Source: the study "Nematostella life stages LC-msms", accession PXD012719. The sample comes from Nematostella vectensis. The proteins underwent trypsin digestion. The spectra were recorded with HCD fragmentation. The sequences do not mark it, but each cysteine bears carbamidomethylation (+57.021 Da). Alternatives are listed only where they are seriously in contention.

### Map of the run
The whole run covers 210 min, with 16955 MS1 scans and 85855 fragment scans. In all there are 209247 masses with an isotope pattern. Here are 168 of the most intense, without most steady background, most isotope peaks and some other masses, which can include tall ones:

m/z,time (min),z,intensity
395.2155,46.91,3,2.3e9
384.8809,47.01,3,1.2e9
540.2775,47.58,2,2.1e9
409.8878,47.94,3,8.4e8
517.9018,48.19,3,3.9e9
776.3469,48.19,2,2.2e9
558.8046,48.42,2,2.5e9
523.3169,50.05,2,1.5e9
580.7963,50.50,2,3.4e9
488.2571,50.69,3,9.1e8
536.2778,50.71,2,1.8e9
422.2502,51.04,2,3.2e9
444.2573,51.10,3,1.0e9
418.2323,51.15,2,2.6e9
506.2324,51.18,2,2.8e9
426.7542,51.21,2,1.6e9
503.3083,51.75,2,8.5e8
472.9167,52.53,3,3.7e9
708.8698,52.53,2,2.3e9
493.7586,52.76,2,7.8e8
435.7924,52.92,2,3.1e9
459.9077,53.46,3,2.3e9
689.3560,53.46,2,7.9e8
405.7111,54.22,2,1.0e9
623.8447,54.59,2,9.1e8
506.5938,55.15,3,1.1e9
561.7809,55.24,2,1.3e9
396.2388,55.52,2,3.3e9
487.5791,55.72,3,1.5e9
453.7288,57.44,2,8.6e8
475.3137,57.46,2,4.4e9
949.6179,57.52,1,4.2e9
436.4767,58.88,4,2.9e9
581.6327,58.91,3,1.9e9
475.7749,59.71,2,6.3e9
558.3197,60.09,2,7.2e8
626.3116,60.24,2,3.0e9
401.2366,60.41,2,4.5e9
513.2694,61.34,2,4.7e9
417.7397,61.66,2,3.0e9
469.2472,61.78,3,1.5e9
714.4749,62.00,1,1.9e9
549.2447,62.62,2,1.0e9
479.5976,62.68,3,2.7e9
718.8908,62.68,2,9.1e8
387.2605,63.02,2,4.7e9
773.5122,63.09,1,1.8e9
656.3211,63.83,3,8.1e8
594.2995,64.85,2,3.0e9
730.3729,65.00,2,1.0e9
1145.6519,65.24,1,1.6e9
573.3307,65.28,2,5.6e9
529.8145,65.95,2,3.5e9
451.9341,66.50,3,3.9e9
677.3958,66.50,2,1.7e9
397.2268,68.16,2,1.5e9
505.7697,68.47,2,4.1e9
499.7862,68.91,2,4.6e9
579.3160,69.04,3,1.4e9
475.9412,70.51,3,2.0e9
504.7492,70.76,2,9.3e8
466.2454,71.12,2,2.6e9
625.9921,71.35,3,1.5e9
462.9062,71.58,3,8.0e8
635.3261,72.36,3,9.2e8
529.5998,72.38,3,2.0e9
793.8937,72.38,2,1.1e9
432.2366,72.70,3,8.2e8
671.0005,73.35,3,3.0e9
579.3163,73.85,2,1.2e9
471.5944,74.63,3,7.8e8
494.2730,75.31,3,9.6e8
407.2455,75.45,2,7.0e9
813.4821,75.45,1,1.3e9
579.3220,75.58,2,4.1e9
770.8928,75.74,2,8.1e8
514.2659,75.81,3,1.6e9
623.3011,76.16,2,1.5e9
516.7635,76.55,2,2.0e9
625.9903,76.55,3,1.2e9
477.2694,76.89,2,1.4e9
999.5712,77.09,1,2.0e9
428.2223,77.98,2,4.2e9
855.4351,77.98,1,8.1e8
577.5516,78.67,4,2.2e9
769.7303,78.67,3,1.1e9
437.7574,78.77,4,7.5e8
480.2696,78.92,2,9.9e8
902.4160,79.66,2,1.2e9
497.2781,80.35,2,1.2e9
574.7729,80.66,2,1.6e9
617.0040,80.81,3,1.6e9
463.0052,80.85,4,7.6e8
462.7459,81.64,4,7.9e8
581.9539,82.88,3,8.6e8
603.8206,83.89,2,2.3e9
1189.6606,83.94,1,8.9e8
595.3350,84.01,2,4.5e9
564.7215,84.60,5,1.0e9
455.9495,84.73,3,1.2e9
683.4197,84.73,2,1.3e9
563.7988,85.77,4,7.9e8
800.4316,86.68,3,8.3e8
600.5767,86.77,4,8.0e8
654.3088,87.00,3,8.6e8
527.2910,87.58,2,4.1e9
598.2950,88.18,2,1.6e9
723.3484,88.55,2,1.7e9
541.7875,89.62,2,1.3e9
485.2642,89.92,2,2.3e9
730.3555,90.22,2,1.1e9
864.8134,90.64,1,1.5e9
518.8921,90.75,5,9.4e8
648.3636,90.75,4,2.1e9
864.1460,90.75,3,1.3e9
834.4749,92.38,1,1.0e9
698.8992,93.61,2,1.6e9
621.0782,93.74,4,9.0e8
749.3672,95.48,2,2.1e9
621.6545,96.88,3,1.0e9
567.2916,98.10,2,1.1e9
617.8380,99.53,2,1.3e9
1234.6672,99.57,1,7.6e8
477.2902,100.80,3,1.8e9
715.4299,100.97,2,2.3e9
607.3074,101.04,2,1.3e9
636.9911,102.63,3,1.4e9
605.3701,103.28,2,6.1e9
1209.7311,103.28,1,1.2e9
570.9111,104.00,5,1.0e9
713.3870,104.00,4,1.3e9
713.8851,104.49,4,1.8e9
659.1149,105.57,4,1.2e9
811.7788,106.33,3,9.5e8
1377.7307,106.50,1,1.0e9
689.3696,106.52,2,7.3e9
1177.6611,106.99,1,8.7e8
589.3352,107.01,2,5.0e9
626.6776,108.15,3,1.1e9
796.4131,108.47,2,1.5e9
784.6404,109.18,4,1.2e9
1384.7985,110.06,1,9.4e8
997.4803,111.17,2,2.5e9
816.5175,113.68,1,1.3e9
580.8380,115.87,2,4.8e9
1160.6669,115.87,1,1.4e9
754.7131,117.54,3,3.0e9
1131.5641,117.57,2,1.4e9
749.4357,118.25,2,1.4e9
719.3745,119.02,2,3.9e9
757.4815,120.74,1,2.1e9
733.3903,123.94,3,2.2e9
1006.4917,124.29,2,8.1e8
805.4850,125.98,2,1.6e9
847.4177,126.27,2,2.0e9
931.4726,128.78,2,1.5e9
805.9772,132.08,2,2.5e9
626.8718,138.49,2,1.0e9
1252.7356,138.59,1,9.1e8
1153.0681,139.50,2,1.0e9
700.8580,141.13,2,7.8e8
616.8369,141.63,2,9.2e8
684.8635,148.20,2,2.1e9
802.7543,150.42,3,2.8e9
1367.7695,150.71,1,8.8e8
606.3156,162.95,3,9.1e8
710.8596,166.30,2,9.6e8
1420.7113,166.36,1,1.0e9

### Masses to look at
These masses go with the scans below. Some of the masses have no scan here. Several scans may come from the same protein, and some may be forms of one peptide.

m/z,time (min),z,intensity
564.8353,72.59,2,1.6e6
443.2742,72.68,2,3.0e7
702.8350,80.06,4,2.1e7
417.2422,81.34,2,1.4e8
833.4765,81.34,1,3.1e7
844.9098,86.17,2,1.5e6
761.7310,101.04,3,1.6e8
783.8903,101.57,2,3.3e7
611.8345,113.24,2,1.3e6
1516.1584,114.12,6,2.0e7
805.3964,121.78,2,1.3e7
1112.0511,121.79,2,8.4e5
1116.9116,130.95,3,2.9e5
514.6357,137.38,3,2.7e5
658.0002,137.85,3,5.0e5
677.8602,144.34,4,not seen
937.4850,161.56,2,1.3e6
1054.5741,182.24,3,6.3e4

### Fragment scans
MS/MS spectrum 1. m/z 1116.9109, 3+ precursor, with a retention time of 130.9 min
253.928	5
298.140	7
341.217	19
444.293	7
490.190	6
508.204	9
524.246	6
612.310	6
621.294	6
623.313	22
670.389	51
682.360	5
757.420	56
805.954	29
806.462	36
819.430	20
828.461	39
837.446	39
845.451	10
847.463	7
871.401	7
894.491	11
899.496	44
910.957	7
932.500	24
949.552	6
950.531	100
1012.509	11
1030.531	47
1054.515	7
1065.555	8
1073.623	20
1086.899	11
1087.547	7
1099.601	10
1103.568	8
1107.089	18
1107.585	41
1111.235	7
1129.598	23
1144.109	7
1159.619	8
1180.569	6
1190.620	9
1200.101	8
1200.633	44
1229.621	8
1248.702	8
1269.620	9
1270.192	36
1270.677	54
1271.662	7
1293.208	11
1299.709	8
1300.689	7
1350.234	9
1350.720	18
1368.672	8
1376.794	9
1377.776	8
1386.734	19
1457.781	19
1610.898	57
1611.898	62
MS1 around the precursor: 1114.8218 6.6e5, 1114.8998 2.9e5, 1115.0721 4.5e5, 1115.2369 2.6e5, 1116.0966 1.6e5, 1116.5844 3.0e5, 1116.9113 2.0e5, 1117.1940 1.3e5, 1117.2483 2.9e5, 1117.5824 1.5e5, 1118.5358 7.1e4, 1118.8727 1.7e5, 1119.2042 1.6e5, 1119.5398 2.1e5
Annotated peaks: y4 (444.293) | y6 (670.389) | y7 (757.420) | y8 (828.461) | y9 (899.496) | y10 (1030.531) | y11 (1129.598) | y12 (1200.633) | y13 (1299.709) | y14 (1386.734) | y15 (1457.781) | y26 2+ (1200.101) | b5 (524.246) | b6 (623.313) | b8 (837.446) | b9 (950.531) | b19 2+ (910.957) | b8-H2O (819.430) | precursor-NH3 3+ (1111.235)
Likeliest peptide: HSADLVTLLPSALGGEGN(+0.98)SAASVAVMAASPEGLVR, medium; or HSADLVTLLPSALGGEGNSAASVAVMAASPEGLVR isolated at M+1, very low
From: Nucleoporin Nup133/Nup155-like C-terminal domain-containing protein (NEMVEDRAFT_v1g242878, A7S4X1)

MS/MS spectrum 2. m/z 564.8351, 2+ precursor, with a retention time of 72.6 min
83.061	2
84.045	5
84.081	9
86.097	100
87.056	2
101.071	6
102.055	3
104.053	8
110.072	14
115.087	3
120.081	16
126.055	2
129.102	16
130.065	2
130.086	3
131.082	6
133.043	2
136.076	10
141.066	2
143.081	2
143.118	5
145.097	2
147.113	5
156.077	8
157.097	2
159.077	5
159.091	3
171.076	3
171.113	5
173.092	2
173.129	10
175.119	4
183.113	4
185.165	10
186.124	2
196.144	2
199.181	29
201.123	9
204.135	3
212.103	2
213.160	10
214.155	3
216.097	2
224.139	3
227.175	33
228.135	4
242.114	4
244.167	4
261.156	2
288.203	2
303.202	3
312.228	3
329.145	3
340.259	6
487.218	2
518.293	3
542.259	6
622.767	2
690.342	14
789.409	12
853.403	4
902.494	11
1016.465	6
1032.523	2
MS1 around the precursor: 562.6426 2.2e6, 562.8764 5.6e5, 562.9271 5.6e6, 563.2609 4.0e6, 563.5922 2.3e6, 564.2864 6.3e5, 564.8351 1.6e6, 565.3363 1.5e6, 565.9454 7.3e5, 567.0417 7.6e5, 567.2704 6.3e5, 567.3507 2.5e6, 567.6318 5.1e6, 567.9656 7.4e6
Annotated peaks: y1 (147.113) | y2 (204.135) | y3 (303.202) | y5 (518.293) | y7 (690.342) | y8 (789.409) | y9 (902.494) | b2 (227.175) | b3 (340.259) | y1-H2O (129.102) | y1-NH3 (130.086) | y2-H2O (186.124) | a2 (199.181) | internal-VG (157.097) | internal-LV-CO (185.165) | internal-LV (213.160) | internal-SQ (216.097) | internal-QV (228.135) | immonium Q-NH3 (84.045) | immonium K-NH3 (84.081) | immonium L/I (86.097) | immonium Q (101.071)
Likeliest peptide: ILLVGDSQVGK, high
From: Mitochondrial Rho GTPase (NEMVEDRAFT_v1g113475, A7SCK4)

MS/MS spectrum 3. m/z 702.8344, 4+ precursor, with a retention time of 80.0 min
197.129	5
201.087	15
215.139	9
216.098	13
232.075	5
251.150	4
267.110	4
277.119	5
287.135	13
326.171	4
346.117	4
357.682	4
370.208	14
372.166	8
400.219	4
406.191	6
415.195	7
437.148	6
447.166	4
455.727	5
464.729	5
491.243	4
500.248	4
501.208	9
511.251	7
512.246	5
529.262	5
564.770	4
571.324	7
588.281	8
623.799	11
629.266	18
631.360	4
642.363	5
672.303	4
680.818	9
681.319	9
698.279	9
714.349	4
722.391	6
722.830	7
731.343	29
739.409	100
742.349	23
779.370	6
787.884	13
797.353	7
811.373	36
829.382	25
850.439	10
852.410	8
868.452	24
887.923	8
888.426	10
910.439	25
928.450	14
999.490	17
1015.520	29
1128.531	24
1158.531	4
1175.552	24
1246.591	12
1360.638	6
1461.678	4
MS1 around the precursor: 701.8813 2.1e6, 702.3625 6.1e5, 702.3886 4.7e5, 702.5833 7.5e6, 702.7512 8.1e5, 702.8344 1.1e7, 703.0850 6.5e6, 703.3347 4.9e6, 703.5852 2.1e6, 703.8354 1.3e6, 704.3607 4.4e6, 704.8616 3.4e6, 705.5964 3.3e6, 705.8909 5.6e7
Annotated peaks: no assignments
Likeliest peptide: none found

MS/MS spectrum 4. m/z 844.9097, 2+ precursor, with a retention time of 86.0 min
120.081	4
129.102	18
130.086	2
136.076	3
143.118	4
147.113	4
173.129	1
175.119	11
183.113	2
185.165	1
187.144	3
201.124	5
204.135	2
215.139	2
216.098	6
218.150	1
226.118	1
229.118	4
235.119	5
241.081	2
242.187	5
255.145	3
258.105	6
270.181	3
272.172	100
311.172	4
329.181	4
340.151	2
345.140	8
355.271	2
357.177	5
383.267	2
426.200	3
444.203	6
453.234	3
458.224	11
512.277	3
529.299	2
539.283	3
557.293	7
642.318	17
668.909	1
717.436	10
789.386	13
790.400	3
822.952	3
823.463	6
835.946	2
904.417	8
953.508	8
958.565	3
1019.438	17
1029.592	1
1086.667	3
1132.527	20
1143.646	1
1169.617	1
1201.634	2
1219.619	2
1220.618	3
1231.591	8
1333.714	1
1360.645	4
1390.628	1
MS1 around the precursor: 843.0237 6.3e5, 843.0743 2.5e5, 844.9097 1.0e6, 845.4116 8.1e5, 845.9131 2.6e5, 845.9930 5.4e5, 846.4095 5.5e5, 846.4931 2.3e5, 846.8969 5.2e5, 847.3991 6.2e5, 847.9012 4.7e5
Annotated peaks: y1 (175.119) | y2 (272.172) | y6 (642.318) | y7 (789.386) | y8 (904.417) | y9 (1019.438) | y10 (1132.527) | y11 (1231.591) | y12 (1360.645) | b2 (201.124) | b3 (329.181) | b4 (458.224) | b5 (557.293) | y2-NH3 (255.145) | b2-H2O (183.113) | b3-H2O (311.172) | b5-H2O (539.283) | a2 (173.129) | a5 (529.299) | internal-SQ (216.098) | internal-EV (229.118) | internal-SQE (345.140) | internal-QEV (357.177) | immonium F (120.081)
Likeliest peptide: LSQEVIDDFPASDPR, high
From: Nucleoporin Nup133/Nup155-like C-terminal domain-containing protein (NEMVEDRAFT_v1g242878, A7S4X1)

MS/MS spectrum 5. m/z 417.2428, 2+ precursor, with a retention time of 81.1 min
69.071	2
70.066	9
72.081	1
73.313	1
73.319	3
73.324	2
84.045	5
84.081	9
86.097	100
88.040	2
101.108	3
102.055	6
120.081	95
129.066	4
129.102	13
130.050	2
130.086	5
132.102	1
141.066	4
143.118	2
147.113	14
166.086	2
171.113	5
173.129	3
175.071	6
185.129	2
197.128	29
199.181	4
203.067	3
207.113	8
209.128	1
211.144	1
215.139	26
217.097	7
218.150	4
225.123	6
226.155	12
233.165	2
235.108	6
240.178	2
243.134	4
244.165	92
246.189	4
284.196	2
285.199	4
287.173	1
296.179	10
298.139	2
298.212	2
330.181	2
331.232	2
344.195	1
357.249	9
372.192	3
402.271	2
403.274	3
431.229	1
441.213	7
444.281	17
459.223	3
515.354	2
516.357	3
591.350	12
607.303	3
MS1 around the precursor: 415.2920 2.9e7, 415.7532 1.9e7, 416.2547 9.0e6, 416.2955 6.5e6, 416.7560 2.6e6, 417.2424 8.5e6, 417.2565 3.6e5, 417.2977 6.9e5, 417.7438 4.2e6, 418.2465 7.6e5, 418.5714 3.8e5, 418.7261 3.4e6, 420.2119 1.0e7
Annotated peaks: y1 (147.113) | y2 (244.165) | y3 (357.249) | y4 (444.281) | y5 (591.350) | y5 2+ (296.179) | b2 (243.134) | y1-H2O (129.102) | y1-NH3 (130.086) | y2-H2O (226.155) | y5-H2O 2+ (287.173) | b2-H2O (225.123) | b3-H2O (372.192) | b4-H2O (459.223) | a1 (102.055) | a2 (215.139) | internal-FS-CO (207.113) | internal-IP (211.144) | internal-FS-H2O (217.097) | internal-FS (235.108) | immonium P (70.066) | immonium E-H2O (84.045) | immonium K-NH3 (84.081) | immonium L/I (86.097) | immonium K (101.108) | immonium F (120.081)
Likeliest peptide: ELFSIPK, high
From: phosphoenolpyruvate carboxykinase (GTP) (NEMVEDRAFT_v1g166171, A7S417)

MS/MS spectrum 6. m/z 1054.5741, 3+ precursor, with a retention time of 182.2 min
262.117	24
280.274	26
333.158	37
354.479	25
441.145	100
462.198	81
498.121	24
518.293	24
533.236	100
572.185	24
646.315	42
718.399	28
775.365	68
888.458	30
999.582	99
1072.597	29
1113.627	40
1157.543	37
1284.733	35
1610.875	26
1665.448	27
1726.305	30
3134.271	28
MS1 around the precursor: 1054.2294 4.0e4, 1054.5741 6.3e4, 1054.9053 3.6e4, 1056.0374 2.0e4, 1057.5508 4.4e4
Annotated peaks: no assignments
Likeliest peptide: not identified

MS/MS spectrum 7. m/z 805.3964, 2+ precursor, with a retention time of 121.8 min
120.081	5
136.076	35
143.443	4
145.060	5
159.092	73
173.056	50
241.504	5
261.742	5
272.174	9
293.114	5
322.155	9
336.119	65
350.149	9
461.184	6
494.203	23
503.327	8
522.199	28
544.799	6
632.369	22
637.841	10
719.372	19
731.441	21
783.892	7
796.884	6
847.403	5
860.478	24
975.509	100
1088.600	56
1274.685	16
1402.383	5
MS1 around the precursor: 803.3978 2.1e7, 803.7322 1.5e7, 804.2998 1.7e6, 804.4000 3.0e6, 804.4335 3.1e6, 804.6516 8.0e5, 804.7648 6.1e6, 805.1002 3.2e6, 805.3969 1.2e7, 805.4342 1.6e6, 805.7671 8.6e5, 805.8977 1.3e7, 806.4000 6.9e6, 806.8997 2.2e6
Annotated peaks: y4 (503.327) | y5 (632.369) | y6 (731.441) | y7 (860.478) | y8 (975.509) | y9 (1088.600) | y9 2+ (544.799) | y10 (1274.685) | y10 2+ (637.841) | y11 2+ (719.372) | b1 (173.056) | b2 (336.119) | b3 (522.199) | a1 (145.060) | a3 (494.203) | precursor-NH3 2+ (796.884) | internal-YW-CO (322.155) | internal-YW (350.149) | immonium Y (136.076) | immonium W (159.092)
Likeliest peptide: (+43.01)-EYWLDEVESLRK, fairly high
From: phosphoenolpyruvate carboxykinase (GTP) (NEMVEDRAFT_v1g166171, A7S417)

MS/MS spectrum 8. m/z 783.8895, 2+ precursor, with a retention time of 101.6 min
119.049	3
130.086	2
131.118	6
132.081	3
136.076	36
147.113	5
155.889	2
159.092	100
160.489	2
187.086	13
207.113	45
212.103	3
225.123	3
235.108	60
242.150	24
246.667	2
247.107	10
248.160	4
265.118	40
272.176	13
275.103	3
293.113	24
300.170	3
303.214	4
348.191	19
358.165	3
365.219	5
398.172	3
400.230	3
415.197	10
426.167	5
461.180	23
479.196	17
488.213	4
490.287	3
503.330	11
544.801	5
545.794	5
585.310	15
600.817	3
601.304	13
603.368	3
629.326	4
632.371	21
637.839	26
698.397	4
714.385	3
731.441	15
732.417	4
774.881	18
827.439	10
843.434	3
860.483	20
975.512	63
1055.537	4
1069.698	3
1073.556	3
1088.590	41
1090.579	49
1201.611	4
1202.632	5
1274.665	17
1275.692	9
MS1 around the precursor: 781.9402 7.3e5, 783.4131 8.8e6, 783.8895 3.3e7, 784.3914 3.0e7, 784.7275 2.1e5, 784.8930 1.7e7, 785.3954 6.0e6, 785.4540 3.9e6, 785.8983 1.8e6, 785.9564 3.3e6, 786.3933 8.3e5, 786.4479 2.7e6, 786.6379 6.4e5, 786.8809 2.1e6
Relative to scan 7, the neutral mass is about 43.01 Da lighter. The peaks in common include scan 7's y5, y6, y7, y8, y9, y9 2+, y10 and y10 2+. Shifted by that mass: that scan's b2 to 293.113, b3 to 479.196.
Annotated peaks: y1 (147.113) | y2 (303.214) | y4 (503.330) | y5 (632.371) | y6 (731.441) | y7 (860.483) | y8 (975.512) | y9 (1088.590) | y9 2+ (544.801) | y10 (1274.665) | y10 2+ (637.839) | b2 (293.113) | b3 (479.196) | y1-NH3 (130.086) | y10-NH3 2+ (629.326) | b2-H2O (275.103) | b3-H2O (461.180) | a2 (265.118) | precursor-H2O 2+ (774.881) | internal-WL-CO (272.176) | internal-WL (300.170) | internal-WLD (415.197) | immonium Y (136.076) | immonium W (159.092)
Likeliest peptide: EYWLDEVESLRK, fairly high
From: phosphoenolpyruvate carboxykinase (GTP) (NEMVEDRAFT_v1g166171, A7S417)
Another precursor seems to contribute: TTYFDIEIGGAPAGR (2+, m/z 784.39): y4 (400.230) | y7 (585.310) | y8 (698.397) | y9 (827.439)

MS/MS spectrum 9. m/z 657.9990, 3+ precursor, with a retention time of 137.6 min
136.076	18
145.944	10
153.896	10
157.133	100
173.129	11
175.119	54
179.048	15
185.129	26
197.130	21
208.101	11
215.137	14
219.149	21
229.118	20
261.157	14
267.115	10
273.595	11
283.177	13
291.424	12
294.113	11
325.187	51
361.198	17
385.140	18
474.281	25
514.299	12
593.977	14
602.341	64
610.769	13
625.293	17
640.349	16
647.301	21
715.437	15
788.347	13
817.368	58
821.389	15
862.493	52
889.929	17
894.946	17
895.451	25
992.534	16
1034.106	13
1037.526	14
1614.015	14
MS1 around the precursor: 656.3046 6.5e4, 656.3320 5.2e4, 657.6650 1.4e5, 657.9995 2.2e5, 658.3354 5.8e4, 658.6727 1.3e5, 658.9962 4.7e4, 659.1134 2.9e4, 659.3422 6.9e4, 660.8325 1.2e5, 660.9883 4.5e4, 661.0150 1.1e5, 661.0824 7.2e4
Annotated peaks: y1 (175.119) | y2 (361.198) | y3 (474.281) | y4 (602.341) | y6 (862.493) | b2 (185.129) | a2 (157.133)
Likeliest peptide: ALTCGFSSGVEFLQLWR isolated at M+1, fairly high
From: RRM domain-containing protein (NEMVEDRAFT_v1g189386, A7SFY3)

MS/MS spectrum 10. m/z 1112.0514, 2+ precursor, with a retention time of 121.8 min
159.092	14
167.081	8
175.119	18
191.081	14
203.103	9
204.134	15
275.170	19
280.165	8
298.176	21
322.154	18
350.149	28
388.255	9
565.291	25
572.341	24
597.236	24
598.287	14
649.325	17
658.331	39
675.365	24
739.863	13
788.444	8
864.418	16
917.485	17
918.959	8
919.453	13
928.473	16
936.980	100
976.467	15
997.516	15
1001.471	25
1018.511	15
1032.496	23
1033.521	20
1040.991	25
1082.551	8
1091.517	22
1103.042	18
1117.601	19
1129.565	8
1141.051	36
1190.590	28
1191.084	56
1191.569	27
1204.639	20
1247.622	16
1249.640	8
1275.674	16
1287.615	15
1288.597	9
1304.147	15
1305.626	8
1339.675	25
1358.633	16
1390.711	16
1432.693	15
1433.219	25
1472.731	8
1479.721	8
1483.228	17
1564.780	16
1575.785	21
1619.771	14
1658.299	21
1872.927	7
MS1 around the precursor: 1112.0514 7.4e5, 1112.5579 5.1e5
Annotated peaks: y2 (204.134) | y3 (275.170) | y4 (388.255) | y7 (675.365) | y8 (788.444) | y9 (917.485) | y11 (1117.601) | y12 (1204.639) | y13 (1275.674) | y14 (1390.711) | y16 (1575.785) | y19 (1872.927) | y19 2+ (936.980) | b2 (350.149) | y7-NH3 (658.331) | y19-NH3 2+ (928.473) | b12-H2O (1287.615) | b12-NH3 (1288.597) | a2 (322.154) | precursor-NH3 2+ (1103.042) | internal-PSL-H2O (280.165) | internal-PSL (298.176) | immonium W (159.092)
Likeliest peptide: YWPSLGQDASTVEITADLAGK isolated at M+1, high
From: Nucleoporin Nup133/Nup155-like C-terminal domain-containing protein (NEMVEDRAFT_v1g242878, A7S4X1)

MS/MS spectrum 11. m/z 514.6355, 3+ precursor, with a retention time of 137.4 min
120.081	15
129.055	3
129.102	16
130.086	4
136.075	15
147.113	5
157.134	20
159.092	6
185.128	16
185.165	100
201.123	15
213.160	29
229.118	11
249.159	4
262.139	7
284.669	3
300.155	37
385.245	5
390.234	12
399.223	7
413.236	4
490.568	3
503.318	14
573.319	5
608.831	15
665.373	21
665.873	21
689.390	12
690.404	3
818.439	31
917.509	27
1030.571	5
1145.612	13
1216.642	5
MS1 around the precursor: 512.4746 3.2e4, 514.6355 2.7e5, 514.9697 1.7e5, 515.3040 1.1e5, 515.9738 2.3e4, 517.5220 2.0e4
Annotated peaks: y1 (147.113) | y2 (262.139) | y3 (390.234) | y4 (503.318) | y5 (689.390) | y6 (818.439) | y7 (917.509) | y9 (1145.612) | y9 2+ (573.319) | y10 (1216.642) | y10 2+ (608.831) | y11 2+ (665.373) | b2 (213.160) | y1-H2O (129.102) | y1-NH3 (130.086) | a2 (185.165) | internal-LA-CO (157.134) | internal-LA (185.128) | internal-DI-CO (201.123) | internal-DI (229.118) | internal-LAD (300.155) | internal-VLAD (399.223) | internal-LADI (413.236) | immonium W (159.092) | y11 2+ isotope (665.873)
Likeliest peptide: LVLADIVEWLKDK, high
From: 6-phosphofructo-2-kinase domain-containing protein (NEMVEDRAFT_v1g234745, A7S156)

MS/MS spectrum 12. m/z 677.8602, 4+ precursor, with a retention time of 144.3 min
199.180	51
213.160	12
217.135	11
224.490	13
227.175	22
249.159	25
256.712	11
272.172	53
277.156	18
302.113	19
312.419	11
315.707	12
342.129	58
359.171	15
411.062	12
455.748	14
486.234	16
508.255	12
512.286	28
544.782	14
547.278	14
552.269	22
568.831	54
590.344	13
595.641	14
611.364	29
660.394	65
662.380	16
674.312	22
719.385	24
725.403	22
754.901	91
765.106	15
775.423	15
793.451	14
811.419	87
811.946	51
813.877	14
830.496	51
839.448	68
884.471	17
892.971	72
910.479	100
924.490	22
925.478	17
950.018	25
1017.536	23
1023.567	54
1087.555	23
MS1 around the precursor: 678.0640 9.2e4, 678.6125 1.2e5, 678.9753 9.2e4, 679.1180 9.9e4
Annotated peaks: y2 (272.172) | y5 (611.364) | y6 (725.403) | y7 (839.448) | y8 (910.479) | y8 2+ (455.748) | y9 (1023.567) | y9 2+ (512.286) | y10 2+ (568.831) | y12 2+ (719.385) | y13 2+ (754.901) | y15 2+ (892.971) | y15 3+ (595.641) | b4 (486.234) | b8 (924.490) | b9 (1087.555) | y15-NH3 2+ (884.471) | internal-IL-CO (199.180) | internal-IL (227.175) | internal-LY-CO (249.159) | internal-LY (277.156) | internal-DW (302.113) | internal-PED (342.129) | internal-PEDPI (552.269)
Likeliest peptide: MKPEDPILYLADWLIANNPNKPR, high
From: Nucleoside diphosphate kinase homolog 5 (NEMVEDRAFT_v1g244029, A7SAT1)

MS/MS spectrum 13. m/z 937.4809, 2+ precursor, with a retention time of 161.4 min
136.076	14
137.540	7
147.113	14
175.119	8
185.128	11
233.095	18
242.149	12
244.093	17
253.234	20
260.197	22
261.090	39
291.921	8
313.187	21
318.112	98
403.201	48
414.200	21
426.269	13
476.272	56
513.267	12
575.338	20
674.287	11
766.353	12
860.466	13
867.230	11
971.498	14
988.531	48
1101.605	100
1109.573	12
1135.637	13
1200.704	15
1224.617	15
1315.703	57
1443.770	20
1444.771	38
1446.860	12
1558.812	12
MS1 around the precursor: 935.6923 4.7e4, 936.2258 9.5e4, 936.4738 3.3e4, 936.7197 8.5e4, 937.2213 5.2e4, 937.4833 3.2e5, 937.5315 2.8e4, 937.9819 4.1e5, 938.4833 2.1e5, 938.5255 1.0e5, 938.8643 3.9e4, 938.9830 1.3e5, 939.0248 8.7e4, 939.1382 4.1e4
Annotated peaks: no assignments
Likeliest peptide: unassigned

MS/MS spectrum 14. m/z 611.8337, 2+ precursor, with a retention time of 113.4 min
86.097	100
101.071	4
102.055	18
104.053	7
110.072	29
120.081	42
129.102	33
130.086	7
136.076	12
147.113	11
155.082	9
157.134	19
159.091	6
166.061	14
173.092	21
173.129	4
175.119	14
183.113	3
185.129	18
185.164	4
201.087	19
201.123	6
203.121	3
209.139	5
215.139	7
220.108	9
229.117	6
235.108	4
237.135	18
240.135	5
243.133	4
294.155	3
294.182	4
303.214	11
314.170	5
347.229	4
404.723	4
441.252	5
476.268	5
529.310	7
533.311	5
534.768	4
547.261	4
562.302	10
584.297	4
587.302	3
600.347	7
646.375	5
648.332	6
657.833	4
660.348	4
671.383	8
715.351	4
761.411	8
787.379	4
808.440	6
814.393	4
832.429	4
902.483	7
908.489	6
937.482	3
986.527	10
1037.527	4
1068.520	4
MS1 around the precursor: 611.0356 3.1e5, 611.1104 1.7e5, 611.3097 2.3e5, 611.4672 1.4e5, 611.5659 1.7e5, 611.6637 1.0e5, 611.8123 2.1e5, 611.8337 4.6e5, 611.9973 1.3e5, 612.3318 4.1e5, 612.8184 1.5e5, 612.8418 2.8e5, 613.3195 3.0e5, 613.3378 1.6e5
Annotated peaks: y1 (147.113) | y2 (294.182) | y3 (441.252) | y8 (986.527) | y9 2+ (562.302) | b2 (237.135) | b3 (294.155) | y1-H2O (129.102) | y1-NH3 (130.086) | a2 (209.139) | immonium L/I (86.097) | immonium H (110.072) | immonium F (120.081)
Likeliest peptide: VHGFLLDFFK, fairly high
From: Nucleoporin Nup133/Nup155-like C-terminal domain-containing protein (NEMVEDRAFT_v1g242878, A7S4X1)
Another precursor seems to contribute: LAEFIDWSLK (2+, m/z 611.33): b2 (185.129) | b3 (314.170) | y3 (347.229) | y4 (533.311) | y5 (648.332) | y7 (908.489) | y8 (1037.527)

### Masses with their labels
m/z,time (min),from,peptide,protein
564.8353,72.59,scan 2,ILLVGDSQVGK,Mitochondrial Rho GTPase (A7SCK4)
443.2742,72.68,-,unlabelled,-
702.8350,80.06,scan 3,unlabelled,-
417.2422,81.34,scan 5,ELFSIPK,phosphoenolpyruvate carboxykinase (GTP) (A7S417)
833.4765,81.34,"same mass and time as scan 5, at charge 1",ELFSIPK,phosphoenolpyruvate carboxykinase (GTP) (A7S417)
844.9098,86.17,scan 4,LSQEVIDDFPASDPR,Nucleoporin Nup133/Nup155-like C-terminal domain-containing protein (A7S4X1)
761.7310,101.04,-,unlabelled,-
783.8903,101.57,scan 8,EYWLDEVESLRK,phosphoenolpyruvate carboxykinase (GTP) (A7S417)
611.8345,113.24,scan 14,VHGFLLDFFK,Nucleoporin Nup133/Nup155-like C-terminal domain-containing protein (A7S4X1)
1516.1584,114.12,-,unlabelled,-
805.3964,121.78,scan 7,(+43.01)-EYWLDEVESLRK,phosphoenolpyruvate carboxykinase (GTP) (A7S417)
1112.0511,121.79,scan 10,YWPSLGQDASTVEITADLAGK isolated at M+1,Nucleoporin Nup133/Nup155-like C-terminal domain-containing protein (A7S4X1)
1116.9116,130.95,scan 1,HSADLVTLLPSALGGEGN(+0.98)SAASVAVMAASPEGLVR (uncertain),Nucleoporin Nup133/Nup155-like C-terminal domain-containing protein (A7S4X1)
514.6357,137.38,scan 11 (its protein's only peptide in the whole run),LVLADIVEWLKDK,6-phosphofructo-2-kinase domain-containing protein (A7S156) (rests on one peptide)
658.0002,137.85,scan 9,ALTCGFSSGVEFLQLWR isolated at M+1,RRM domain-containing protein (A7SFY3)
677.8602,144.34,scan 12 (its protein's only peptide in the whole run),MKPEDPILYLADWLIANNPNKPR,Nucleoside diphosphate kinase homolog 5 (A7SAT1) (rests on one peptide)
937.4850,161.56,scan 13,unlabelled,-
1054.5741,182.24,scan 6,unlabelled,-

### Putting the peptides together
- Scans 1, 4, 10 and 14: 4 peptides of Nucleoporin Nup133/Nup155-like C-terminal domain-containing protein (NEMVEDRAFT_v1g242878, A7S4X1). These scans cover residues 131-186, 357-371 and 399-408 of its 977 residues.
- Scans 5, 7 and 8: 2 peptides of phosphoenolpyruvate carboxykinase (GTP) (NEMVEDRAFT_v1g166171, A7S417). These scans cover residues 580-598 of its 627 residues.